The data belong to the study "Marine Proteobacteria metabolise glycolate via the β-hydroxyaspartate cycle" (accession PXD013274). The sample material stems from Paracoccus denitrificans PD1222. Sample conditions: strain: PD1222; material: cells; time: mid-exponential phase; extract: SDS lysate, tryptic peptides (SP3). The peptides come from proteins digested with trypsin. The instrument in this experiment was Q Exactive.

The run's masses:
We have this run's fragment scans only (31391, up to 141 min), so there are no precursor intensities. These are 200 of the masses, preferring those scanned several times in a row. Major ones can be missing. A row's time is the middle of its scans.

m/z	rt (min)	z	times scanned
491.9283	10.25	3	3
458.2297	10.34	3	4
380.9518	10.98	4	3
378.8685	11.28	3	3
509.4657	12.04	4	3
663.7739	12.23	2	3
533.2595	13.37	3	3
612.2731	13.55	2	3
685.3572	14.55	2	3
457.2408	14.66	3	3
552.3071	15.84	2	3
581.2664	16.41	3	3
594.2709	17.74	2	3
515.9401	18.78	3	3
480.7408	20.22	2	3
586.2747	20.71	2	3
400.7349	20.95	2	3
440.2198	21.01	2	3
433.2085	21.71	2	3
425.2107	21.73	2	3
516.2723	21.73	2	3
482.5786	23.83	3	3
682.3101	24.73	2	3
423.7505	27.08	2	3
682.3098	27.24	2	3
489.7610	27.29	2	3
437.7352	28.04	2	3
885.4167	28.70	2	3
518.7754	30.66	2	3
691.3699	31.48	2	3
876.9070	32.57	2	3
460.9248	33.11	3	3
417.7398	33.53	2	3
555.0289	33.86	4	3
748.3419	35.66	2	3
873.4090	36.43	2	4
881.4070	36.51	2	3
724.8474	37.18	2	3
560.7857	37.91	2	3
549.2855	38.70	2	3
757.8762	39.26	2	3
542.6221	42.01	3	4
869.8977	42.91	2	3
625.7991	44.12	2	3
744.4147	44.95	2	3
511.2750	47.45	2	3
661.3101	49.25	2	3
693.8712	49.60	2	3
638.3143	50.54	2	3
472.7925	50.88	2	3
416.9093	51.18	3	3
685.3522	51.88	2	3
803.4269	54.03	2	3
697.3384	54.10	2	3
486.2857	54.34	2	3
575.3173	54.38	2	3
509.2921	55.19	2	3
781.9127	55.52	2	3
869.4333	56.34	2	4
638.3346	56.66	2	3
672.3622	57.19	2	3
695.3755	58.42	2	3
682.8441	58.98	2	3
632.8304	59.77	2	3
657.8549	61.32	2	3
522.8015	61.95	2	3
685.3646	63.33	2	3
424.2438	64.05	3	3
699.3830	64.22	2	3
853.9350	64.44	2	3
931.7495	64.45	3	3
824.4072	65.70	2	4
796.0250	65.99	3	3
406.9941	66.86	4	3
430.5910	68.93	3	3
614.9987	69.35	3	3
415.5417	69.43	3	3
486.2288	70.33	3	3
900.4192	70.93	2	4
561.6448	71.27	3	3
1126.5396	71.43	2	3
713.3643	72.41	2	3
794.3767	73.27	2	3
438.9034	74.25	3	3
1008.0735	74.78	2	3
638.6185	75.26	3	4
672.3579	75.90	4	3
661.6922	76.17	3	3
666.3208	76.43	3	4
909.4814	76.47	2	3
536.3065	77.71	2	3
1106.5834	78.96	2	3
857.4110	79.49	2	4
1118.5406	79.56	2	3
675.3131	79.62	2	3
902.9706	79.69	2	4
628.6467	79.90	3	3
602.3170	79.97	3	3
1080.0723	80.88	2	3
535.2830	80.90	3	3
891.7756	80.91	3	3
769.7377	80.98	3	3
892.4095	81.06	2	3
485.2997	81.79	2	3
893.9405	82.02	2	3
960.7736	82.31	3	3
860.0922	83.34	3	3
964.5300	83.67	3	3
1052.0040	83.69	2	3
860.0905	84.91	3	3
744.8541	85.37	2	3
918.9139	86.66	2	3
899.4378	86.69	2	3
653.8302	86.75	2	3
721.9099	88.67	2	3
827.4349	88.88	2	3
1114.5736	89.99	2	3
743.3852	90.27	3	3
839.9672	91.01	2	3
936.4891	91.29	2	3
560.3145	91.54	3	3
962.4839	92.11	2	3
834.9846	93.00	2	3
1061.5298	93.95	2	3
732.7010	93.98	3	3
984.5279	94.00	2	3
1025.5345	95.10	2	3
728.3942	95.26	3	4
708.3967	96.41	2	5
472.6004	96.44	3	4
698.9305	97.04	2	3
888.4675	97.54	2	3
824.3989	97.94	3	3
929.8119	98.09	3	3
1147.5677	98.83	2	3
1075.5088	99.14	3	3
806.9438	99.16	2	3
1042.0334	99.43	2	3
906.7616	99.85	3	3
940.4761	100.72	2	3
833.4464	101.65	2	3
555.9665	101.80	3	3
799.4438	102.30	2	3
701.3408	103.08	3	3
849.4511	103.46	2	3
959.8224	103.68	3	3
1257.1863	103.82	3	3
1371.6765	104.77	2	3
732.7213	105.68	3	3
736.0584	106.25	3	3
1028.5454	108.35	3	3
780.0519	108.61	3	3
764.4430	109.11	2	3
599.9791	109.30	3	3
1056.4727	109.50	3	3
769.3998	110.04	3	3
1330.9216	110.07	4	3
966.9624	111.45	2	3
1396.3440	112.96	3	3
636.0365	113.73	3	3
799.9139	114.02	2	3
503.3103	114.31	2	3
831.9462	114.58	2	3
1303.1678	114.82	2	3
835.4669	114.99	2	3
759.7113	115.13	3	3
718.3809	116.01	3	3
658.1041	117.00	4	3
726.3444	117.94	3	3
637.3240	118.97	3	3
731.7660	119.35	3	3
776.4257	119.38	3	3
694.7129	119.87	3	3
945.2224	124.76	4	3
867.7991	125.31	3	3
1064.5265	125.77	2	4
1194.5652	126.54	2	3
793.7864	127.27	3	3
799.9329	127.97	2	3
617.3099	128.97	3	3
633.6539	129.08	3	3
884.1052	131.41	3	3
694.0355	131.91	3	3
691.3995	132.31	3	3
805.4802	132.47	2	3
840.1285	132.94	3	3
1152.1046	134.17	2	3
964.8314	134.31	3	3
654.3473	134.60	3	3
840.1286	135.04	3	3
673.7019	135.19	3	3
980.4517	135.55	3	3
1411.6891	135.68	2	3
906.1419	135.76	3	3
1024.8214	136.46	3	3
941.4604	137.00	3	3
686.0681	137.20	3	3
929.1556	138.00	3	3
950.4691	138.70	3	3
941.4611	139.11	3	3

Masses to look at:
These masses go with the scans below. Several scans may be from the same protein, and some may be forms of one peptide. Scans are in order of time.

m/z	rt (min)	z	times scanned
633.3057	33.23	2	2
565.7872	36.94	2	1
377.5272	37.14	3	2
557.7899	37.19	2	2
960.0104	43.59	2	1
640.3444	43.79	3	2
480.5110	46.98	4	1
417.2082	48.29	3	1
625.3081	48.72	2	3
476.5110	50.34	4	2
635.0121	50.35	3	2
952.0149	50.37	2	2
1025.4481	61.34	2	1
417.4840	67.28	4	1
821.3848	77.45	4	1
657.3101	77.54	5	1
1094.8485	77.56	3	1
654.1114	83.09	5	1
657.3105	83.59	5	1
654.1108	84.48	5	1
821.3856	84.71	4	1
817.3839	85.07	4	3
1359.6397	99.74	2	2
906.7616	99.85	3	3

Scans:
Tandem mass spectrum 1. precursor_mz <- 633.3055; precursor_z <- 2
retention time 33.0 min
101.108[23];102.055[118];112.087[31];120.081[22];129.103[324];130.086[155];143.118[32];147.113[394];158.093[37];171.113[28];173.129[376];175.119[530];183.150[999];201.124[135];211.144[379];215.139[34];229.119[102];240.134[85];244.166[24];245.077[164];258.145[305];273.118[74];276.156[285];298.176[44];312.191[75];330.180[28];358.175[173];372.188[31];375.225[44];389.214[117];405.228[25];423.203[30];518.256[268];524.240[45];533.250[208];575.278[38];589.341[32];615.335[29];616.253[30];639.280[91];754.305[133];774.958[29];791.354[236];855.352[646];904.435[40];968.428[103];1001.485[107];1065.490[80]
Peptide matches:
1. SLPITDTDM(ox)TR [secure]
Source protein: Polysaccharide biosynthesis protein CapD (Pden_0093, A1AY66)
Marked peaks: 112.087 is R-17 immonium; 158.093 is y1-17; 173.129 is a2; 175.119 is y1; 201.124 is b2; 298.176 is b3; 312.191 is internal-PIT; 423.203 is y3; 524.240 is y9-18^2+; 533.250 is y9^2+; 575.278 is y5-64; 639.280 is y5; 754.305 is y6; 791.354 is y7-64; 855.352 is y7; 904.435 is y8-64; 1001.485 is y9-64; 1065.490 is y9

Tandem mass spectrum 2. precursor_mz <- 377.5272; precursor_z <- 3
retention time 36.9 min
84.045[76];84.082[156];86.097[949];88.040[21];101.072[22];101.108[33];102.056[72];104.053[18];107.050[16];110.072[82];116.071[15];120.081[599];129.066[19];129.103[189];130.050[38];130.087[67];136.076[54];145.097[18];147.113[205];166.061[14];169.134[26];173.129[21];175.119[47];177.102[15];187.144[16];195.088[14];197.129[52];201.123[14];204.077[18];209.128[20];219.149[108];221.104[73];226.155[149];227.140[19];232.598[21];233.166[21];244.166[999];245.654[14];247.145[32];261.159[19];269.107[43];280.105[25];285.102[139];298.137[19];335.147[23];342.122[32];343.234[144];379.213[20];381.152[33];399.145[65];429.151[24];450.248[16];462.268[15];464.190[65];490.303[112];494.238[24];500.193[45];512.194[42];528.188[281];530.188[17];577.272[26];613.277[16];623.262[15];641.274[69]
Peptide matches:
1. M(ox)HGGEIFVPK [secure]
Source protein: Polysaccharide biosynthesis protein CapD (Pden_0093, A1AY66)
Marked peaks: 84.045 is E-18 immonium; 84.082 is K-17 immonium; 86.097 is L/I immonium; 101.108 is K immonium; 102.056 is E immonium; 104.053 is M immonium; 110.072 is H immonium; 120.081 is F immonium; 129.103 is y1-18; 130.087 is y1-17; 147.113 is y1; 169.134 is internal-VP-28; 195.088 is internal-HG; 197.129 is internal-VP; 219.149 is internal-FV-28; 221.104 is b2-64; 226.155 is y2-18; 227.140 is y2-17; 233.166 is internal-IF-28; 244.166 is y2; 245.654 is y4^2+; 247.145 is internal-FV; 261.159 is internal-IF; 285.102 is b2; 335.147 is b4-64; 342.122 is b3; 343.234 is y3; 381.152 is internal-HGGE; 399.145 is b4; 464.190 is b5-64; 490.303 is y4; 500.193 is a5; 528.188 is b5; 577.272 is b6-64; 613.277 is a6; 623.262 is b6-18; 641.274 is b6

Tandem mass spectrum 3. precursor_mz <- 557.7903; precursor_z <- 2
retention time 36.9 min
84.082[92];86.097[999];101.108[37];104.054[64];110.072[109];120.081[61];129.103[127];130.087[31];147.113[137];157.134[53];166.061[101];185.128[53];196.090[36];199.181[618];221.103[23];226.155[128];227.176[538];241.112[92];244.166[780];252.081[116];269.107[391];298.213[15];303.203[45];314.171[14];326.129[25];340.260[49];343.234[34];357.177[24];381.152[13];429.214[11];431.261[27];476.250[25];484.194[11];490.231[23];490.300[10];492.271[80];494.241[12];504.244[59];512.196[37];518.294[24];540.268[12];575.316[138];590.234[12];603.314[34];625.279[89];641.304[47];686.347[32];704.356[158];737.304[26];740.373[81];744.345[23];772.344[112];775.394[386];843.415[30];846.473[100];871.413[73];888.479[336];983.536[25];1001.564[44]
Compared with scan 2, the neutral mass is about 15.99 Da lighter. Shared peaks include that scan's y1, y2, y3 and y4. Moved by the same mass: that scan's b2 to 269.107, b3 to 326.129, b5 to 512.196, b6 to 625.279.
Peptide matches:
1. MHGGEIFVPK [secure]
Source protein: Polysaccharide biosynthesis protein CapD (Pden_0093, A1AY66)
Marked peaks: 84.082 is K-17 immonium; 86.097 is L/I immonium; 101.108 is K immonium; 104.054 is M immonium; 110.072 is H immonium; 120.081 is F immonium; 129.103 is y1-18; 130.087 is y1-17; 147.113 is y1; 226.155 is y2-18; 241.112 is a2; 244.166 is y2; 269.107 is b2; 326.129 is b3; 343.234 is y3; 357.177 is internal-GGEI; 381.152 is internal-HGGE; 490.300 is y4; 492.271 is y9^2+; 512.196 is b5; 625.279 is b6; 744.345 is a7; 772.344 is b7; 843.415 is a8; 846.473 is y8; 871.413 is b8; 983.536 is y9
Apparently also in the isolation window: ILIAEGSQGVK (2+), giving 227.176 is b2; 303.203 is y3; 340.260 is b3; 431.261 is y4; 518.294 is y5; 575.316 is y6; 704.356 is y7; 775.394 is y8; 888.479 is y9; 1001.564 is y10

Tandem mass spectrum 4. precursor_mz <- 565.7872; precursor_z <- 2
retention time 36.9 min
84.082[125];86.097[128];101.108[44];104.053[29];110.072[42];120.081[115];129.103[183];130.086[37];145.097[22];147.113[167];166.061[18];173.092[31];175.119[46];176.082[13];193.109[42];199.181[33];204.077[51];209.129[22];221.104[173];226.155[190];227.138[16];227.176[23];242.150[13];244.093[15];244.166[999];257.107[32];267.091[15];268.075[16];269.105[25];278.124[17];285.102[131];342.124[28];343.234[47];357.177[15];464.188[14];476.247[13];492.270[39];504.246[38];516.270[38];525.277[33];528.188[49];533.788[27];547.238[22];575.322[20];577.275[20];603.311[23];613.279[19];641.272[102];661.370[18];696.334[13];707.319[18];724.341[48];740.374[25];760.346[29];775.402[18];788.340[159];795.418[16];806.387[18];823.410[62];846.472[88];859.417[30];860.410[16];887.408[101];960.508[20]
The same neutral mass as scan 2, in a different charge state and at about the same time. The peaks in common include that scan's b2, b3, b5, b6, y1, y2 and y3.
Peptide matches:
1. M(ox)HGGEIFVPK [secure]
Source protein: Polysaccharide biosynthesis protein CapD (Pden_0093, A1AY66)
Marked peaks: 84.082 is K-17 immonium; 86.097 is L/I immonium; 101.108 is K immonium; 104.053 is M immonium; 110.072 is H immonium; 120.081 is F immonium; 129.103 is y1-18; 130.086 is y1-17; 147.113 is y1; 221.104 is b2-64; 226.155 is y2-18; 227.138 is y2-17; 244.093 is internal-GGE; 244.166 is y2; 257.107 is a2; 267.091 is b2-18; 278.124 is b3-64; 285.102 is b2; 342.124 is b3; 343.234 is y3; 357.177 is internal-GGEI; 464.188 is b5-64; 492.270 is y9^2+; 528.188 is b5; 533.788 is prec-64^2+; 577.275 is b6-64; 613.279 is a6; 641.272 is b6; 724.341 is b7-64; 760.346 is a7; 788.340 is b7; 823.410 is b8-64; 846.472 is y8; 859.417 is a8; 887.408 is b8

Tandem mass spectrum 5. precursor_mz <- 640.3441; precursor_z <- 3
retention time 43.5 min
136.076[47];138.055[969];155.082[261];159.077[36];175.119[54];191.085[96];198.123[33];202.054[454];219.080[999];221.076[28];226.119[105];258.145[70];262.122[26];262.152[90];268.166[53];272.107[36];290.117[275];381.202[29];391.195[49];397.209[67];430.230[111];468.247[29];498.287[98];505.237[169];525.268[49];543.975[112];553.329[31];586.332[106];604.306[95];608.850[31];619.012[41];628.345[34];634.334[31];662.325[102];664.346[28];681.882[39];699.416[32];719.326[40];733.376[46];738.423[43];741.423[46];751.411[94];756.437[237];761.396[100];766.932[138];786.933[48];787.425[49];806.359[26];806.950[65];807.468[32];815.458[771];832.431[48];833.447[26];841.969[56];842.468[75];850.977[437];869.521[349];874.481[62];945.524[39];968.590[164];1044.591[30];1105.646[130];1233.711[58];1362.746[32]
Peptide matches:
1. AM(ox)APGLEQHVIGIRPGEK [secure]
Source protein: Polysaccharide biosynthesis protein CapD (Pden_0093, A1AY66)
Marked peaks: 155.082 is b2-64; 191.085 is a2; 219.080 is b2; 226.119 is b3-64; 258.145 is y2-18; 262.122 is a3; 268.166 is internal-PGL; 272.107 is b3-18; 290.117 is b3; 397.209 is internal-PGLE; 430.230 is y4; 525.268 is internal-PGLEQ; 543.975 is y15^3+; 553.329 is y10^2+; 586.332 is y5; 608.850 is y11-17^2+; 619.012 is prec-64^3+; 662.325 is internal-PGLEQH; 681.882 is y12^2+; 699.416 is y6; 738.423 is y13^2+; 756.437 is y7; 766.932 is y14^2+; 806.950 is y15-17^2+; 815.458 is y15^2+; 841.969 is y16-18^2+; 842.468 is y16-17^2+; 850.977 is y16^2+; 869.521 is y8; 968.590 is y9; 1105.646 is y10; 1233.711 is y11; 1362.746 is y12

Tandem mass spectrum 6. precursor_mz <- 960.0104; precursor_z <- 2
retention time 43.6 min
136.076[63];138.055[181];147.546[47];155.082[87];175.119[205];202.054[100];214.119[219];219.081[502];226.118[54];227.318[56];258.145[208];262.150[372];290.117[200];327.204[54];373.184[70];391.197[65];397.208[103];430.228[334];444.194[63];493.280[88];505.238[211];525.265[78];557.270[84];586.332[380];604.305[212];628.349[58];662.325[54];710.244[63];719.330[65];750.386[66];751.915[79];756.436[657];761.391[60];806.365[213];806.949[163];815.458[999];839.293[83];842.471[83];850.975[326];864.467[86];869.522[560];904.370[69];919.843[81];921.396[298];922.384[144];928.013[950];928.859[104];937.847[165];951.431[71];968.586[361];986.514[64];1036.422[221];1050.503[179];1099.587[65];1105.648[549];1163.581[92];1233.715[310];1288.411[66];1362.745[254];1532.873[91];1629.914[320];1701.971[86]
Same neutral mass as scan 5, in a different charge state and at about the same time. Recurring here: that scan's y7, y8, y9, y10, y11, y12, y15^2+ and y16^2+.
Peptide matches:
1. AM(ox)APGLEQHVIGIRPGEK [secure]
Source protein: Polysaccharide biosynthesis protein CapD (Pden_0093, A1AY66)
Marked peaks: 155.082 is b2-64; 219.081 is b2; 226.118 is b3-64; 258.145 is y2-18; 290.117 is b3; 397.208 is internal-PGLE; 430.228 is y4; 444.194 is b5; 493.280 is b6-64; 525.265 is internal-PGLEQ; 557.270 is b6; 586.332 is y5; 662.325 is internal-PGLEQH; 756.436 is y7; 806.949 is y15-17^2+; 815.458 is y15^2+; 842.471 is y16-17^2+; 850.975 is y16^2+; 869.522 is y8; 928.013 is prec-64^2+; 951.431 is b9; 968.586 is y9; 1050.503 is b10; 1099.587 is b11-64; 1105.648 is y10; 1163.581 is b11; 1233.715 is y11; 1362.745 is y12; 1532.873 is y14; 1629.914 is y15

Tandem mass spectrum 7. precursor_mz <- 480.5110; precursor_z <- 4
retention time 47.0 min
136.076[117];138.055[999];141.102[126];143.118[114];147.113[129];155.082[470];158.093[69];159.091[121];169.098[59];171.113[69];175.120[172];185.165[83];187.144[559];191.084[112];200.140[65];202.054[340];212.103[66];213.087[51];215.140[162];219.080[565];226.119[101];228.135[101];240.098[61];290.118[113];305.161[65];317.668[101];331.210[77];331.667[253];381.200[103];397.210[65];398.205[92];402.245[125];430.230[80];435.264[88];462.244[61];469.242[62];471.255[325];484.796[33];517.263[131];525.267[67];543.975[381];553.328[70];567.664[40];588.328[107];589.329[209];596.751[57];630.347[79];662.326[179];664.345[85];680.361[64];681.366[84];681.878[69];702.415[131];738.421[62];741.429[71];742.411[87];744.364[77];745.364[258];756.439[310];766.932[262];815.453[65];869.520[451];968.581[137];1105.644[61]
Same neutral mass as scan 5, at another charge, but 3 min later. The peaks in common include that scan's y9, y10, y10^2+, y12^2+, y13^2+, y14^2+, y15^2+ and y15^3+.
Peptide matches:
1. AM(ox)APGLEQHVIGIRPGEK [secure]
Source protein: Polysaccharide biosynthesis protein CapD (Pden_0093, A1AY66)
Marked peaks: 147.113 is y1; 155.082 is b2-64; 191.084 is a2; 219.080 is b2; 226.119 is b3-64; 290.118 is b3; 397.210 is internal-PGLE; 430.230 is y4; 435.264 is y8^2+; 484.796 is y9^2+; 525.267 is internal-PGLEQ; 543.975 is y15^3+; 553.328 is y10^2+; 662.326 is internal-PGLEQH; 681.878 is y12^2+; 738.421 is y13^2+; 756.439 is y7; 766.932 is y14^2+; 815.453 is y15^2+; 869.520 is y8; 968.581 is y9; 1105.644 is y10

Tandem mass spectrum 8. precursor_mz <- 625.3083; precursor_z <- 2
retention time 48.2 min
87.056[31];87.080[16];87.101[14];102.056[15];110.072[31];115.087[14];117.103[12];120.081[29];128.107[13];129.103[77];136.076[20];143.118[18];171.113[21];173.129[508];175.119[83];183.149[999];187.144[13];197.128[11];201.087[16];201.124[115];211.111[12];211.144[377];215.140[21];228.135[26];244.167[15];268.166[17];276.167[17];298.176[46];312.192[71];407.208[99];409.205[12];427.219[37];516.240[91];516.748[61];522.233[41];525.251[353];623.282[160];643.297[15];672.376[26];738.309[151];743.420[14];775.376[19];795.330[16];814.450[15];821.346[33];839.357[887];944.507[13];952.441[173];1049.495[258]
Relative to scan 1, this peptide measures about 15.99 Da lighter. Shared peaks include that scan's b2, b3 and y1. Shifted by that mass: that scan's y3 to 407.208, y5 to 623.282, y6 to 738.309, y7 to 839.357, y9 to 1049.495.
Peptide matches:
1. SLPITDTDMTR [secure]
Source protein: Polysaccharide biosynthesis protein CapD (Pden_0093, A1AY66)
Marked peaks: 173.129 is a2; 175.119 is y1; 183.149 is internal-LP-28; 187.144 is internal-IT-28; 197.128 is internal-IT-18; 201.124 is b2; 211.144 is internal-LP; 215.140 is internal-IT; 276.167 is y2; 298.176 is b3; 312.192 is internal-PIT; 407.208 is y3; 427.219 is internal-PITD; 522.233 is y4; 525.251 is y9^2+; 623.282 is y5; 643.297 is internal-PITDTD; 738.309 is y6; 821.346 is y7-18; 839.357 is y7; 952.441 is y8; 1049.495 is y9

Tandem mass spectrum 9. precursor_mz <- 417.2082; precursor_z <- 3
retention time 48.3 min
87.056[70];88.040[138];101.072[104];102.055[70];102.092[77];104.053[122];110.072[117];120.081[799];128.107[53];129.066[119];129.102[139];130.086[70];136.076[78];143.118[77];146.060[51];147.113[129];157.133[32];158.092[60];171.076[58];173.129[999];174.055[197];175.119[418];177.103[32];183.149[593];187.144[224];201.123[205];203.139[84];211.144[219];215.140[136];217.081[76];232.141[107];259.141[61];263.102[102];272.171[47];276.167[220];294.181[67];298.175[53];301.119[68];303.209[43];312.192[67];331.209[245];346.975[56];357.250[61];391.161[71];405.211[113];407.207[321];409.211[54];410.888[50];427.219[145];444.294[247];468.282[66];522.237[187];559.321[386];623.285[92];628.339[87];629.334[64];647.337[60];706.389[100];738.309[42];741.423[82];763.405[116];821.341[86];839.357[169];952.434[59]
The same neutral mass as scan 8, at another charge and at about the same time. Shared peaks include scan 8's y1, y2, y3, y4, y5, y6, y7 and y8.
Peptide matches:
1. SLPITDTDMTR [secure]
Source protein: Polysaccharide biosynthesis protein CapD (Pden_0093, A1AY66)
Marked peaks: 88.040 is D immonium; 104.053 is M immonium; 158.092 is y1-17; 173.129 is a2; 175.119 is y1; 201.123 is b2; 259.141 is y2-17; 276.167 is y2; 294.181 is internal-PIT-18; 298.175 is b3; 312.192 is internal-PIT; 407.207 is y3; 427.219 is internal-PITD; 522.237 is y4; 623.285 is y5; 738.309 is y6; 821.341 is y7-18; 839.357 is y7; 952.434 is y8
Apparently also in the isolation window: AGFDIVGR (2+), giving 129.066 is b2; 232.141 is y2; 331.209 is y3; 391.161 is b4; 444.294 is y4; 559.321 is y5; 706.389 is y6; 763.405 is y7

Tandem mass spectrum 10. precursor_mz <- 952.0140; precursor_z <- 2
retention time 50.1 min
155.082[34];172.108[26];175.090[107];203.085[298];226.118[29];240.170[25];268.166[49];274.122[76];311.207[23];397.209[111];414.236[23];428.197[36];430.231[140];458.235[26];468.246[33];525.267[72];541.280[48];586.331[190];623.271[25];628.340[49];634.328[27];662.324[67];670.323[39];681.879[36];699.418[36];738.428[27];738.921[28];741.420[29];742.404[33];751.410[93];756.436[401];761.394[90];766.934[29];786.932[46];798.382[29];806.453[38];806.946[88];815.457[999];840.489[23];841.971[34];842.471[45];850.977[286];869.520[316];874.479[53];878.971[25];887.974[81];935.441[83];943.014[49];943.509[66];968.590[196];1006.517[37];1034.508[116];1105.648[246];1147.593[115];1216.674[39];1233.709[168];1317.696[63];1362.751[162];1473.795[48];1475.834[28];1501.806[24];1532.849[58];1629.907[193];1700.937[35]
Relative to scan 6, the neutral mass is about 15.99 Da lighter. Shared peaks include that scan's y9, y10, y11, y12, y14, y15, y15^2+ and y16^2+. Moved by the same mass: that scan's b2 to 203.085, b3 to 274.122, b5 to 428.197, b6 to 541.280, b9 to 935.441.
Peptide matches:
1. AMAPGLEQHVIGIRPGEK [secure]
Source protein: Polysaccharide biosynthesis protein CapD (Pden_0093, A1AY66)
Marked peaks: 155.082 is internal-PG; 175.090 is a2; 203.085 is b2; 226.118 is internal-APG; 268.166 is internal-PGL; 274.122 is b3; 397.209 is internal-PGLE; 428.197 is b5; 430.231 is y4; 525.267 is internal-PGLEQ; 541.280 is b6; 586.331 is y5; 662.324 is internal-PGLEQH; 670.323 is b7; 681.879 is y12^2+; 699.418 is y6; 756.436 is y7; 766.934 is y14^2+; 798.382 is b8; 806.453 is y15-18^2+; 806.946 is y15-17^2+; 815.457 is y15^2+; 841.971 is y16-18^2+; 842.471 is y16-17^2+; 850.977 is y16^2+; 869.520 is y8; 878.971 is b17^2+; 935.441 is b9; 943.014 is prec-18^2+; 943.509 is prec-17^2+; 968.590 is y9; 1006.517 is a10; 1034.508 is b10; 1105.648 is y10; 1147.593 is b11; 1216.674 is y11-17; 1233.709 is y11; 1317.696 is b13; 1362.751 is y12; 1473.795 is b14; 1475.834 is y13; 1532.849 is y14; 1629.907 is y15; 1700.937 is y16

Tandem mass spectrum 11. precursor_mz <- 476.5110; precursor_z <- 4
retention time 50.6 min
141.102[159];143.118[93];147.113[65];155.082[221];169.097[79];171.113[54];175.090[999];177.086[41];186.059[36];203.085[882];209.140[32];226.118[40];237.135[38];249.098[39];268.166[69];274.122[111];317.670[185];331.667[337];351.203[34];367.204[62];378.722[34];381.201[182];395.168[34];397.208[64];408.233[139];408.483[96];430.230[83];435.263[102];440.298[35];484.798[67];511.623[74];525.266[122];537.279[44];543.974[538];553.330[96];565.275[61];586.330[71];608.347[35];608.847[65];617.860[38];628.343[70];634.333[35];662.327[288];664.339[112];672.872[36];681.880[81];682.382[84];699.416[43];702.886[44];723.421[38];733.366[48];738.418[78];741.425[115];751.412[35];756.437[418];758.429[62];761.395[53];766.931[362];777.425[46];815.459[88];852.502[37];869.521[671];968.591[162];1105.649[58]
The same neutral mass as scan 10, in a different charge state and at about the same time. The peaks in common include scan 10's y6, y7, y8, y9, y10, y12^2+, y14^2+ and y15^2+.
Peptide matches:
1. AMAPGLEQHVIGIRPGEK [secure]
Source protein: Polysaccharide biosynthesis protein CapD (Pden_0093, A1AY66)
Marked peaks: 141.102 is internal-AP-28; 143.118 is internal-GL-28; 147.113 is y1; 155.082 is internal-PG; 169.097 is internal-AP; 171.113 is internal-GL; 175.090 is a2; 203.085 is b2; 209.140 is internal-HV-28; 226.118 is internal-APG; 237.135 is internal-HV; 268.166 is internal-PGL; 274.122 is b3; 378.722 is y7^2+; 395.168 is internal-EQH; 397.208 is internal-PGLE; 408.233 is y15^4+; 408.483 is y15^4+ isotope; 430.230 is y4; 435.263 is y8^2+; 440.298 is internal-IGIR; 484.798 is y9^2+; 511.623 is y14^3+; 525.266 is internal-PGLEQ; 543.974 is y15^3+; 553.330 is y10^2+; 586.330 is y5; 608.347 is y11-18^2+; 608.847 is y11-17^2+; 662.327 is internal-PGLEQH; 672.872 is y12-18^2+; 681.880 is y12^2+; 682.382 is y12^2+ isotope; 699.416 is y6; 738.418 is y13^2+; 756.437 is y7; 766.931 is y14^2+; 815.459 is y15^2+; 852.502 is y8-17; 869.521 is y8; 968.591 is y9; 1105.649 is y10

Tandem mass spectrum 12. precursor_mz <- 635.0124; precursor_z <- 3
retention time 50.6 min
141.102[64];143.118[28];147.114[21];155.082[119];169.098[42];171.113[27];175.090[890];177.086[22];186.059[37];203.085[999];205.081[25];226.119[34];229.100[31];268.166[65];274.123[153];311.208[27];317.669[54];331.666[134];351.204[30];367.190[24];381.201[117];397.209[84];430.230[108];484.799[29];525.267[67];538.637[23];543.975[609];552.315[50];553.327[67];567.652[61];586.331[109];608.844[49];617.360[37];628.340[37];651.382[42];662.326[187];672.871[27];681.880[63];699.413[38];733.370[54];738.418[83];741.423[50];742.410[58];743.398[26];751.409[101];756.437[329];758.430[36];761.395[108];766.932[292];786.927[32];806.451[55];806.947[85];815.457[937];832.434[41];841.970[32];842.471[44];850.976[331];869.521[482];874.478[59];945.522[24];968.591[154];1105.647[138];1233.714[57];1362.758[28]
Same neutral mass as scan 11, in a different charge state and at about the same time. Recurring here: that scan's y9^2+, y10, y10^2+, y12^2+, y13^2+, y14^2+, y15^2+ and y15^3+.
Peptide matches:
1. AMAPGLEQHVIGIRPGEK [secure]
Source protein: Polysaccharide biosynthesis protein CapD (Pden_0093, A1AY66)
Marked peaks: 141.102 is internal-AP-28; 143.118 is internal-GL-28; 147.114 is y1; 155.082 is internal-PG; 169.098 is internal-AP; 171.113 is internal-GL; 175.090 is a2; 203.085 is b2; 226.119 is internal-APG; 268.166 is internal-PGL; 274.123 is b3; 397.209 is internal-PGLE; 430.230 is y4; 484.799 is y9^2+; 525.267 is internal-PGLEQ; 543.975 is y15^3+; 553.327 is y10^2+; 567.652 is y16^3+; 586.331 is y5; 608.844 is y11-17^2+; 617.360 is y11^2+; 662.326 is internal-PGLEQH; 672.871 is y12-18^2+; 681.880 is y12^2+; 699.413 is y6; 738.418 is y13^2+; 756.437 is y7; 766.932 is y14^2+; 806.451 is y15-18^2+; 806.947 is y15-17^2+; 815.457 is y15^2+; 841.970 is y16-18^2+; 842.471 is y16-17^2+; 850.976 is y16^2+; 869.521 is y8; 968.591 is y9; 1105.647 is y10; 1233.714 is y11; 1362.758 is y12

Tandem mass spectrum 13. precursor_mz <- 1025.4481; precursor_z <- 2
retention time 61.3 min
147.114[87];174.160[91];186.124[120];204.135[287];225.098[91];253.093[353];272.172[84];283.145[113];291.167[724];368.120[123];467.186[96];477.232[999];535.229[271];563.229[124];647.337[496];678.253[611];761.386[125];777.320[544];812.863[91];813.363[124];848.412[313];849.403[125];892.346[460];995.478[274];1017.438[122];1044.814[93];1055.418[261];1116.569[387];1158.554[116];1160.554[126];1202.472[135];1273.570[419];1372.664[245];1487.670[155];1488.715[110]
Peptide matches:
1. FYDHDVDYFSNGIGESGK [secure]
Source protein: Polysaccharide biosynthesis protein CapD (Pden_0093, A1AY66)
Marked peaks: 147.114 is y1; 186.124 is y2-18; 204.135 is y2; 225.098 is internal-DH-28; 253.093 is internal-DH; 283.145 is a2; 291.167 is y3; 368.120 is internal-DHD; 467.186 is internal-DHDV; 477.232 is y5; 535.229 is a4; 563.229 is b4; 647.337 is y7; 678.253 is b5; 761.386 is y8; 777.320 is b6; 812.863 is y15^2+; 813.363 is y15^2+ isotope; 848.412 is y9; 892.346 is b7; 995.478 is y10; 1055.418 is b8; 1158.554 is y11; 1202.472 is b9; 1273.570 is y12; 1372.664 is y13; 1487.670 is y14

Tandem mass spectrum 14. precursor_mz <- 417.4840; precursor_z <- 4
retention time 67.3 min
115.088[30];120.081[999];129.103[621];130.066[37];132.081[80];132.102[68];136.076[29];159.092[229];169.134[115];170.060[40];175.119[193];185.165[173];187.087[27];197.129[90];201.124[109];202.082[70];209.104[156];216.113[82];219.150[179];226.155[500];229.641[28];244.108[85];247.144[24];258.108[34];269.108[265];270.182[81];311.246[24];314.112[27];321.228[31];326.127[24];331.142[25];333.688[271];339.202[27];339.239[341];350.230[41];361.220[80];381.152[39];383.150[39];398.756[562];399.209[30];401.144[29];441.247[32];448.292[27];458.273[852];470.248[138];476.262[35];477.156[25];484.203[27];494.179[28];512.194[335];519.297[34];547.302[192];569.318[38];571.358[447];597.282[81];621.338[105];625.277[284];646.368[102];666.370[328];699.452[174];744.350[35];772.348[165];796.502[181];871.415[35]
Relative to scan 3, the neutral mass is about 552.34 Da heavier. Recurring here: scan 3's b2, b3, b5, b6, b7 and b8. Moved by the same mass: that scan's y1 to 699.452 (y6 here), y2 to 796.502 (y7 here).
Peptide matches:
1. MHGGEIFVPKIPSVR [secure]
Source protein: Polysaccharide biosynthesis protein CapD (Pden_0093, A1AY66)
Marked peaks: 120.081 is F immonium; 169.134 is internal-VP-28; 175.119 is y1; 197.129 is internal-VP; 219.150 is internal-FV-28; 226.155 is internal-PK; 229.641 is y4^2+; 247.144 is internal-FV; 269.108 is b2; 326.127 is b3; 339.239 is internal-PKI; 350.230 is y6^2+; 361.220 is y3; 381.152 is internal-HGGE; 383.150 is b4; 398.756 is y7^2+; 441.247 is y4-17; 448.292 is y8^2+; 458.273 is y4; 494.179 is b5-18; 512.194 is b5; 571.358 is y5; 597.282 is a6; 625.277 is b6; 699.452 is y6; 744.350 is a7; 772.348 is b7; 796.502 is y7; 871.415 is b8

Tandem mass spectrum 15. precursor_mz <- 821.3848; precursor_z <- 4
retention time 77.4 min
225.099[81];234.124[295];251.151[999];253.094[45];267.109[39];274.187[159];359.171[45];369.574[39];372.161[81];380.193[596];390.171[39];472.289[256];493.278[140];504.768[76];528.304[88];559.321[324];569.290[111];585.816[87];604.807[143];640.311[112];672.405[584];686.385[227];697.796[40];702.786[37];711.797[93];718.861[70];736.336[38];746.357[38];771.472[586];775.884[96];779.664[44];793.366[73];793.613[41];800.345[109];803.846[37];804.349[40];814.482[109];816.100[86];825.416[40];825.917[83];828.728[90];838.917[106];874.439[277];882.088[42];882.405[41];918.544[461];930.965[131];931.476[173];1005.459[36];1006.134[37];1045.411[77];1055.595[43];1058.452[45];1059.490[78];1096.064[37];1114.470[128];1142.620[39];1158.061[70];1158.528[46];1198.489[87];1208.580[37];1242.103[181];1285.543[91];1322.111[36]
Peptide matches:
1. LHEIM(ox)C(cam)PADDSHLAVEYDDHFVLSPSIR [secure]
Source protein: Polysaccharide biosynthesis protein CapD (Pden_0093, A1AY66)
Marked peaks: 225.099 is internal-SH; 251.151 is b2; 253.094 is internal-DH; 267.109 is internal-HE; 372.161 is internal-EIM(ox)-18; 380.193 is b3; 390.171 is internal-EIM(ox); 472.289 is y4; 493.278 is b4; 528.304 is y9^2+; 559.321 is y5; 585.816 is y10^2+; 640.311 is b5; 672.405 is y6; 702.786 is b12-18^2+; 711.797 is b12^2+; 771.472 is y7; 800.345 is b6; 803.846 is b14^2+; 804.349 is b14^2+ isotope; 838.917 is y14^2+; 874.439 is y15^2+; 918.544 is y8; 1055.595 is y9; 1114.470 is b19^2+; 1158.061 is y20^2+; 1198.489 is b10; 1242.103 is y22^2+; 1322.111 is y23^2+

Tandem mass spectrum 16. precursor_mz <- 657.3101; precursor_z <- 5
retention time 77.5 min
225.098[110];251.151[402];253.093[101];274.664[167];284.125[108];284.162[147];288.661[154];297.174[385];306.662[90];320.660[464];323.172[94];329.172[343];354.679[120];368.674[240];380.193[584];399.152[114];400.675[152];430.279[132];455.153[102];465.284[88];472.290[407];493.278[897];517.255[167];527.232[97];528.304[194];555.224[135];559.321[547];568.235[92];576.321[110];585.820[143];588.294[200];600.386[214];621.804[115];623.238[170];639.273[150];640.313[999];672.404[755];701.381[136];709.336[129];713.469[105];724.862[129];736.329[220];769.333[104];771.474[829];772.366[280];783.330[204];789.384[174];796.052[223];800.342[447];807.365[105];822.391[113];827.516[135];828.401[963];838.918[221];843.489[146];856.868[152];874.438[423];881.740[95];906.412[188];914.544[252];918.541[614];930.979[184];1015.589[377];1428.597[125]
Same neutral mass as scan 15, at another charge and at about the same time. Recurring here: scan 15's y5, y6, y7, y8, y9^2+, y10^2+, y14^2+ and y15^2+.
Peptide matches:
1. LHEIM(ox)C(cam)PADDSHLAVEYDDHFVLSPSIR [secure]
Source protein: Polysaccharide biosynthesis protein CapD (Pden_0093, A1AY66)
Marked peaks: 225.098 is internal-SH; 251.151 is b2; 253.093 is internal-DH; 284.125 is internal-PAD; 320.660 is b5^2+; 380.193 is b3; 399.152 is internal-PADD; 400.675 is b6^2+; 455.153 is internal-DDSH; 465.284 is a4; 472.290 is y4; 493.278 is b4; 527.232 is internal-HEIM(ox); 528.304 is y9^2+; 559.321 is y5; 585.820 is y10^2+; 623.238 is internal-PADDSH; 640.313 is b5; 672.404 is y6; 724.862 is y12^2+; 771.474 is y7; 772.366 is y20^3+; 789.384 is y13^2+; 796.052 is y21^3+; 800.342 is b6; 828.401 is y22^3+; 838.918 is y14^2+; 874.438 is y15^2+; 881.740 is y23^3+; 918.541 is y8; 930.979 is y16^2+

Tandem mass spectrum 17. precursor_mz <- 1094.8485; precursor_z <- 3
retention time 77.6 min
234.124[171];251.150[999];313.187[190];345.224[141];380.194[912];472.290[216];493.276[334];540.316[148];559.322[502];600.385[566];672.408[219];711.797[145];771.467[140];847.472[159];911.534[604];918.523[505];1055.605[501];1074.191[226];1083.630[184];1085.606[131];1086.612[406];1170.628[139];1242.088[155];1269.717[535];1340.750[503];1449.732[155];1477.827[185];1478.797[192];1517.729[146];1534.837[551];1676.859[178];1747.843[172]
The same neutral mass as scan 16, in a different charge state and at about the same time. Shared peaks include scan 16's b2, b3, b4, y4, y5, y6, y7 and y8.
Peptide matches:
1. LHEIM(ox)C(cam)PADDSHLAVEYDDHFVLSPSIR [secure]
Source protein: Polysaccharide biosynthesis protein CapD (Pden_0093, A1AY66)
Marked peaks: 251.150 is b2; 380.194 is b3; 472.290 is y4; 493.276 is b4; 559.322 is y5; 672.408 is y6; 711.797 is b12^2+; 771.467 is y7; 918.523 is y8; 1055.605 is y9; 1170.628 is y10; 1242.088 is y22^2+; 1676.859 is y14; 1747.843 is y15

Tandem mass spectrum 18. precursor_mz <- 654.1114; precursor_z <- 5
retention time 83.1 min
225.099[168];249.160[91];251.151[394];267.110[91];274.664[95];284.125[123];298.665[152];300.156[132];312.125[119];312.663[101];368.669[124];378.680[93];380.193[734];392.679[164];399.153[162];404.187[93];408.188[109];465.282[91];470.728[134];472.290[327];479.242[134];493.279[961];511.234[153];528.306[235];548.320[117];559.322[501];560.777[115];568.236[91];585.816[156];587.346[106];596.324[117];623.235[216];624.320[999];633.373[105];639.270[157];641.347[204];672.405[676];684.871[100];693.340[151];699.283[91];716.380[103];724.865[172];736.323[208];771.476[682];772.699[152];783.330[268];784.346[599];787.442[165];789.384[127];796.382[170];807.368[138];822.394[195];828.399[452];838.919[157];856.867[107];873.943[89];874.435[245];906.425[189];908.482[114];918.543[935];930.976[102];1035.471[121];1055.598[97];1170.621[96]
Against scan 15, the neutral mass is about 15.99 Da lighter. Shared peaks include that scan's y6, y7, y8, y9, y9^2+, y10^2+, y14^2+ and y15^2+. Moved by the same mass: scan 15's b5 to 624.320, b6 to 784.346.
Peptide matches:
1. LHEIMC(cam)PADDSHLAVEYDDHFVLSPSIR [secure]
Source protein: Polysaccharide biosynthesis protein CapD (Pden_0093, A1AY66)
Marked peaks: 225.099 is internal-SH; 251.151 is b2; 267.110 is internal-HE; 284.125 is internal-PAD; 300.156 is internal-AVE; 312.663 is b5^2+; 380.193 is b3; 392.679 is b6^2+; 399.153 is internal-PADD; 465.282 is a4; 472.290 is y4; 493.279 is b4; 511.234 is internal-HEIM; 528.306 is y9^2+; 559.322 is y5; 585.816 is y10^2+; 596.324 is a5; 624.320 is b5; 672.405 is y6; 724.865 is y12^2+; 771.476 is y7; 784.346 is b6; 789.384 is y13^2+; 828.399 is y22^3+; 838.919 is y14^2+; 874.435 is y15^2+; 918.543 is y8; 930.976 is y16^2+; 1055.598 is y9; 1170.621 is y10

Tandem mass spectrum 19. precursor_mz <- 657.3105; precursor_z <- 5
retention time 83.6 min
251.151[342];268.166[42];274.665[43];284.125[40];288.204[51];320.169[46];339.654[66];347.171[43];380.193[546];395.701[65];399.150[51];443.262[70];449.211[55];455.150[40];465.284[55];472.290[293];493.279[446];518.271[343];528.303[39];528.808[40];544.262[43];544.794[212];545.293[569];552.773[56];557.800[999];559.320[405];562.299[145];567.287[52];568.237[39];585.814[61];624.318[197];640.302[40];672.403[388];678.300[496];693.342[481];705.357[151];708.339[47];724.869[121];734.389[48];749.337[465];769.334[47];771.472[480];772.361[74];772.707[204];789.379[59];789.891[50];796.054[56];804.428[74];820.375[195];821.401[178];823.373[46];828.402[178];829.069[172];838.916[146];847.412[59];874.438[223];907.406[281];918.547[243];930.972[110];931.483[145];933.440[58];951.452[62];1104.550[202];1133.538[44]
The same precursor as scan 16, but 6 min later. Recurring here: that scan's y12^2+, y13^2+, y14^2+, y15^2+, y16^2+, y20^3+, y21^3+ and y22^3+.
Peptide matches:
1. LHEIM(ox)C(cam)PADDSHLAVEYDDHFVLSPSIR [probable]
Source protein: Polysaccharide biosynthesis protein CapD (Pden_0093, A1AY66)
Marked peaks: 251.151 is b2; 284.125 is internal-PAD; 288.204 is y2; 380.193 is b3; 399.150 is internal-PADD; 455.150 is internal-DDSH; 465.284 is a4; 472.290 is y4; 493.279 is b4; 528.303 is y9^2+; 528.808 is y9^2+ isotope; 559.320 is y5; 585.814 is y10^2+; 640.302 is b5; 672.403 is y6; 724.869 is y12^2+; 771.472 is y7; 772.361 is y20^3+; 789.379 is y13^2+; 796.054 is y21^3+; 828.402 is y22^3+; 838.916 is y14^2+; 874.438 is y15^2+; 918.547 is y8; 930.972 is y16^2+

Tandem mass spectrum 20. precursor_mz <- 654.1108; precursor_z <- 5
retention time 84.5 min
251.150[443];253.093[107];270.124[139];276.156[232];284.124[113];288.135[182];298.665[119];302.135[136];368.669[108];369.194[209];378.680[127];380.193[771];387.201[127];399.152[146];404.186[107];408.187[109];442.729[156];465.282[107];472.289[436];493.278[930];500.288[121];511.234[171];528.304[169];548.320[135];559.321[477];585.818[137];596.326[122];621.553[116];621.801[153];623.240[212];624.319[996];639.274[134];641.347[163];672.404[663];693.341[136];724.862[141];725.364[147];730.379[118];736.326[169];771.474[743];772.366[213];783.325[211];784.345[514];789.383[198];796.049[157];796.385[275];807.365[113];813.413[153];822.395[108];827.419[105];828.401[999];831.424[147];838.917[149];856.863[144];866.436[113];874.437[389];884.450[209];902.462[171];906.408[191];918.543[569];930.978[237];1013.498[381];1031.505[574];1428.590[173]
Same precursor as scan 18. Shared peaks include scan 18's y9^2+, y10^2+, y12^2+, y13^2+, y14^2+, y15^2+, y16^2+ and y22^3+.
Peptide matches:
1. LHEIMC(cam)PADDSHLAVEYDDHFVLSPSIR [secure]
Source protein: Polysaccharide biosynthesis protein CapD (Pden_0093, A1AY66)
Marked peaks: 251.150 is b2; 253.093 is internal-DH; 284.124 is internal-PAD; 380.193 is b3; 399.152 is internal-PADD; 465.282 is a4; 472.289 is y4; 493.278 is b4; 511.234 is internal-HEIM; 528.304 is y9^2+; 559.321 is y5; 585.818 is y10^2+; 596.326 is a5; 623.240 is internal-PADDSH; 624.319 is b5; 672.404 is y6; 724.862 is y12^2+; 725.364 is y12^2+ isotope; 771.474 is y7; 772.366 is y20^3+; 784.345 is b6; 789.383 is y13^2+; 796.049 is y21^3+; 796.385 is y21^3+ isotope; 828.401 is y22^3+; 838.917 is y14^2+; 874.437 is y15^2+; 918.543 is y8; 930.978 is y16^2+
Apparently also in the isolation window: WTVLTETAEVSA (2+), giving 276.156 is y3; 288.135 is b2; 387.201 is b3; 500.288 is b4; 730.379 is b6; 831.424 is b7; 902.462 is b8; 1031.505 is b9

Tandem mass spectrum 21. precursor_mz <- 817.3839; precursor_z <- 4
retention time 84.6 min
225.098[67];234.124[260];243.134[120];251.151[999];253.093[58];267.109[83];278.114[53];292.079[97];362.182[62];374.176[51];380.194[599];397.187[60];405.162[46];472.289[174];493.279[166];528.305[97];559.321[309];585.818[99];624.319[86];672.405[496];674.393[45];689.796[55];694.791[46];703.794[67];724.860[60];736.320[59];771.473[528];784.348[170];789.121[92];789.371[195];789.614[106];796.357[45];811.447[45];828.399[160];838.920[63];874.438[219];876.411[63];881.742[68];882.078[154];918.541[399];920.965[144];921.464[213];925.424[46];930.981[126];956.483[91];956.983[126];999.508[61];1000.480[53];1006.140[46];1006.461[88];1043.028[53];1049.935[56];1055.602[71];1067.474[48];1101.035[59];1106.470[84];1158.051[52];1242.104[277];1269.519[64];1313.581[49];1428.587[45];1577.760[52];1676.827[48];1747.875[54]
Same neutral mass as scan 20, at another charge and at about the same time. Recurring here: scan 20's y8, y9^2+, y10^2+, y12^2+, y14^2+, y15^2+, y16^2+ and y22^3+.
Peptide matches:
1. LHEIMC(cam)PADDSHLAVEYDDHFVLSPSIR [secure]
Source protein: Polysaccharide biosynthesis protein CapD (Pden_0093, A1AY66)
Marked peaks: 225.098 is internal-SH; 243.134 is internal-EI; 251.151 is b2; 253.093 is internal-DH; 267.109 is internal-HE; 292.079 is internal-MC(cam); 362.182 is b3-18; 374.176 is internal-EIM; 380.194 is b3; 405.162 is internal-IMC(cam); 472.289 is y4; 493.279 is b4; 528.305 is y9^2+; 559.321 is y5; 585.818 is y10^2+; 624.319 is b5; 672.405 is y6; 694.791 is b12-18^2+; 703.794 is b12^2+; 724.860 is y12^2+; 771.473 is y7; 784.348 is b6; 789.121 is y27^4+; 789.371 is y27^4+ isotope; 828.399 is y22^3+; 838.920 is y14^2+; 874.438 is y15^2+; 881.742 is y23^3+; 882.078 is y23^3+ isotope; 918.541 is y8; 925.424 is y24^3+; 930.981 is y16^2+; 999.508 is y17^2+; 1006.140 is y26^3+; 1043.028 is y18^2+; 1055.602 is y9; 1067.474 is b9; 1106.470 is b19^2+; 1158.051 is y20^2+; 1242.104 is y22^2+; 1269.519 is b11; 1577.760 is y13; 1676.827 is y14; 1747.875 is y15

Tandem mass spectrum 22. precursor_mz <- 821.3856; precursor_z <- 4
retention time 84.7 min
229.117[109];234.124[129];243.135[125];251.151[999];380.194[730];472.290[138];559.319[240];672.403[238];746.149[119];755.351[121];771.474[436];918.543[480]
The same neutral mass as scan 16, in a different charge state, but 7 min later. Shared peaks include that scan's b2, b3, y4, y5, y6, y7 and y8.
Peptide matches:
1. LHEIM(ox)C(cam)PADDSHLAVEYDDHFVLSPSIR [probable]
Source protein: Polysaccharide biosynthesis protein CapD (Pden_0093, A1AY66)
Marked peaks: 229.117 is internal-VE; 243.135 is internal-EI; 251.151 is b2; 380.194 is b3; 472.290 is y4; 559.319 is y5; 672.403 is y6; 771.474 is y7; 918.543 is y8

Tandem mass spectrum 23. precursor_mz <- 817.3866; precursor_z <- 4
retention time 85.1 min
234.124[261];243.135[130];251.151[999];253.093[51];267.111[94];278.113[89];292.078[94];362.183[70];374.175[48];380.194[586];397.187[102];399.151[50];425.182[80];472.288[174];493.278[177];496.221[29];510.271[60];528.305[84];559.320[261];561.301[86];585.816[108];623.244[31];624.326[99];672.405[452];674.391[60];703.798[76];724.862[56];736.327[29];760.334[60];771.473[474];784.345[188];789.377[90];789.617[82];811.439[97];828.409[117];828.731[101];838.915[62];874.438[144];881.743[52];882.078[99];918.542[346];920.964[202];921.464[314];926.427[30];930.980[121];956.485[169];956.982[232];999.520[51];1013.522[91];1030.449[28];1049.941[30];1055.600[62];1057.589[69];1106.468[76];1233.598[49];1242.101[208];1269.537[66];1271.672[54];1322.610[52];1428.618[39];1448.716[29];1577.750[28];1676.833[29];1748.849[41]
Same neutral mass as scan 20, at another charge. The peaks in common include scan 20's y9^2+, y10^2+, y12^2+, y13^2+, y14^2+, y15^2+, y16^2+ and y22^3+.
Peptide matches:
1. LHEIMC(cam)PADDSHLAVEYDDHFVLSPSIR [secure]
Source protein: Polysaccharide biosynthesis protein CapD (Pden_0093, A1AY66)
Marked peaks: 243.135 is internal-EI; 251.151 is b2; 253.093 is internal-DH; 267.111 is internal-HE; 292.078 is internal-MC(cam); 362.183 is b3-18; 374.175 is internal-EIM; 380.194 is b3; 399.151 is internal-PADD; 472.288 is y4; 493.278 is b4; 528.305 is y9^2+; 559.320 is y5; 585.816 is y10^2+; 623.244 is internal-PADDSH; 624.326 is b5; 672.405 is y6; 703.798 is b12^2+; 724.862 is y12^2+; 760.334 is b13^2+; 771.473 is y7; 784.345 is b6; 789.377 is y13^2+; 828.409 is y22^3+; 838.915 is y14^2+; 874.438 is y15^2+; 881.743 is y23^3+; 882.078 is y23^3+ isotope; 918.542 is y8; 930.980 is y16^2+; 999.520 is y17^2+; 1055.600 is y9; 1106.468 is b19^2+; 1233.598 is y22-17^2+; 1242.101 is y22^2+; 1269.537 is b11; 1448.716 is y12; 1577.750 is y13; 1676.833 is y14

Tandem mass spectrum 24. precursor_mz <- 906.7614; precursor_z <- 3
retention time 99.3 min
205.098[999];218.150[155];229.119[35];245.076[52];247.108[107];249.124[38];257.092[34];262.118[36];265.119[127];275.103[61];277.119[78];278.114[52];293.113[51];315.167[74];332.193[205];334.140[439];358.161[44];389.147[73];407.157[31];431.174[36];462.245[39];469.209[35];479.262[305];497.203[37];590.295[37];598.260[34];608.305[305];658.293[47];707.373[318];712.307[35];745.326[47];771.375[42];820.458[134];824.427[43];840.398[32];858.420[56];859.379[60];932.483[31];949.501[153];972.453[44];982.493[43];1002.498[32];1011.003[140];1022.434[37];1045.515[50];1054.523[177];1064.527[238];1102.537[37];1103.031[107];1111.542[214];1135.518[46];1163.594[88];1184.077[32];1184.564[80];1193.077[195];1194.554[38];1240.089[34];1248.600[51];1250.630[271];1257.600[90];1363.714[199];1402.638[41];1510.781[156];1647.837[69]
Peptide matches:
1. GFEYNSGTNTHFLSVDEIVEFNAK [secure]
Source protein: Polysaccharide biosynthesis protein CapD (Pden_0093, A1AY66)
Marked peaks: 205.098 is b2; 218.150 is y2; 229.119 is internal-VE; 245.076 is internal-DE; 249.124 is internal-FE-28; 262.118 is internal-FN; 265.119 is internal-EY-28; 275.103 is internal-EY-18; 277.119 is internal-FE; 278.114 is internal-YN; 293.113 is internal-EY; 315.167 is y3-17; 332.193 is y3; 334.140 is b3; 358.161 is internal-DEI; 389.147 is internal-EYN-18; 407.157 is internal-EYN; 469.209 is a4; 479.262 is y4; 497.203 is b4; 590.295 is y5-18; 608.305 is y5; 707.373 is y6; 820.458 is y7; 824.427 is y14^2+; 932.483 is y8-17; 949.501 is y8; 982.493 is y17^2+; 1002.498 is y18-17^2+; 1011.003 is y18^2+; 1045.515 is y19-18^2+; 1054.523 is y19^2+; 1064.527 is y9; 1102.537 is y20-18^2+; 1103.031 is y20-17^2+; 1111.542 is y20^2+; 1163.594 is y10; 1184.077 is y21-18^2+; 1184.564 is y21-17^2+; 1193.077 is y21^2+; 1248.600 is y22-18^2+; 1250.630 is y11; 1257.600 is y22^2+; 1363.714 is y12; 1510.781 is y13; 1647.837 is y14

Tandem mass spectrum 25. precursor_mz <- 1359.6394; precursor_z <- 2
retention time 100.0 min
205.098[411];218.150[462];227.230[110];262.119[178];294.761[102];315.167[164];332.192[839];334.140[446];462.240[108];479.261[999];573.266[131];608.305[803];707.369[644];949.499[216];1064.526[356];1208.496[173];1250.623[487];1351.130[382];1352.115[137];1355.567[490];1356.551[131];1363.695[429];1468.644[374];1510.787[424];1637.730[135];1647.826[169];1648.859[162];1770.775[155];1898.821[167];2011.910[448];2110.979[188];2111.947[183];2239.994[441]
The same neutral mass as scan 24, at another charge. Shared peaks include that scan's y5, y6, y8, y9, y11, y12, y13 and y14.
Peptide matches:
1. GFEYNSGTNTHFLSVDEIVEFNAK [secure]
Source protein: Polysaccharide biosynthesis protein CapD (Pden_0093, A1AY66)
Marked peaks: 205.098 is b2; 218.150 is y2; 262.119 is internal-FN; 315.167 is y3-17; 332.192 is y3; 334.140 is b3; 462.240 is y4-17; 479.261 is y4; 608.305 is y5; 707.369 is y6; 949.499 is y8; 1064.526 is y9; 1208.496 is b11; 1250.623 is y11; 1351.130 is prec-17^2+; 1355.567 is b12; 1363.695 is y12; 1468.644 is b13; 1510.787 is y13; 1637.730 is b15-17; 1647.826 is y14; 1898.821 is b17; 2011.910 is b18; 2110.979 is b19; 2239.994 is b20

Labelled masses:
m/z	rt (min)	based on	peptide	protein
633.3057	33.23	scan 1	SLPITDTDM(ox)TR	Polysaccharide biosynthesis protein CapD (A1AY66)
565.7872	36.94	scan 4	M(ox)HGGEIFVPK	Polysaccharide biosynthesis protein CapD (A1AY66)
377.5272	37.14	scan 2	M(ox)HGGEIFVPK	Polysaccharide biosynthesis protein CapD (A1AY66)
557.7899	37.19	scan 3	MHGGEIFVPK	Polysaccharide biosynthesis protein CapD (A1AY66)
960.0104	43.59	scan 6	AM(ox)APGLEQHVIGIRPGEK	Polysaccharide biosynthesis protein CapD (A1AY66)
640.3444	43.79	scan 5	AM(ox)APGLEQHVIGIRPGEK	Polysaccharide biosynthesis protein CapD (A1AY66)
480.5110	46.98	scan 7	AM(ox)APGLEQHVIGIRPGEK	Polysaccharide biosynthesis protein CapD (A1AY66)
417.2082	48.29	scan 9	SLPITDTDMTR	Polysaccharide biosynthesis protein CapD (A1AY66)
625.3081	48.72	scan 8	SLPITDTDMTR	Polysaccharide biosynthesis protein CapD (A1AY66)
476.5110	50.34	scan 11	AMAPGLEQHVIGIRPGEK	Polysaccharide biosynthesis protein CapD (A1AY66)
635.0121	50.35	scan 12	AMAPGLEQHVIGIRPGEK	Polysaccharide biosynthesis protein CapD (A1AY66)
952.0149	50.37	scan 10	AMAPGLEQHVIGIRPGEK	Polysaccharide biosynthesis protein CapD (A1AY66)
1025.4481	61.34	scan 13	FYDHDVDYFSNGIGESGK	Polysaccharide biosynthesis protein CapD (A1AY66)
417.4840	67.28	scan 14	MHGGEIFVPKIPSVR	Polysaccharide biosynthesis protein CapD (A1AY66)
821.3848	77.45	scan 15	LHEIM(ox)C(cam)PADDSHLAVEYDDHFVLSPSIR	Polysaccharide biosynthesis protein CapD (A1AY66)
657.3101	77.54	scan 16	LHEIM(ox)C(cam)PADDSHLAVEYDDHFVLSPSIR	Polysaccharide biosynthesis protein CapD (A1AY66)
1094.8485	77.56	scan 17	LHEIM(ox)C(cam)PADDSHLAVEYDDHFVLSPSIR	Polysaccharide biosynthesis protein CapD (A1AY66)
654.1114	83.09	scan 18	LHEIMC(cam)PADDSHLAVEYDDHFVLSPSIR	Polysaccharide biosynthesis protein CapD (A1AY66)
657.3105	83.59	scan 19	LHEIM(ox)C(cam)PADDSHLAVEYDDHFVLSPSIR	Polysaccharide biosynthesis protein CapD (A1AY66)
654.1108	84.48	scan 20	LHEIMC(cam)PADDSHLAVEYDDHFVLSPSIR	Polysaccharide biosynthesis protein CapD (A1AY66)
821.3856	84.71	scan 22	LHEIM(ox)C(cam)PADDSHLAVEYDDHFVLSPSIR	Polysaccharide biosynthesis protein CapD (A1AY66)
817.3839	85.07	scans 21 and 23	LHEIMC(cam)PADDSHLAVEYDDHFVLSPSIR	Polysaccharide biosynthesis protein CapD (A1AY66)
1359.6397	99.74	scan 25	GFEYNSGTNTHFLSVDEIVEFNAK	Polysaccharide biosynthesis protein CapD (A1AY66)
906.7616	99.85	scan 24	GFEYNSGTNTHFLSVDEIVEFNAK	Polysaccharide biosynthesis protein CapD (A1AY66)

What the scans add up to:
- Scans 1, 2, 3, 4, 5, 6, 7, 8, 9, 10, 11, 12, 13, 14, 15, 16, 17, 18, 19, 20, 21, 22, 23, 24 and 25: 7 peptides of Polysaccharide biosynthesis protein CapD (Pden_0093, A1AY66). These scans cover residues 189-199, 218-232, 239-302 and 307-330 of its 333 residues.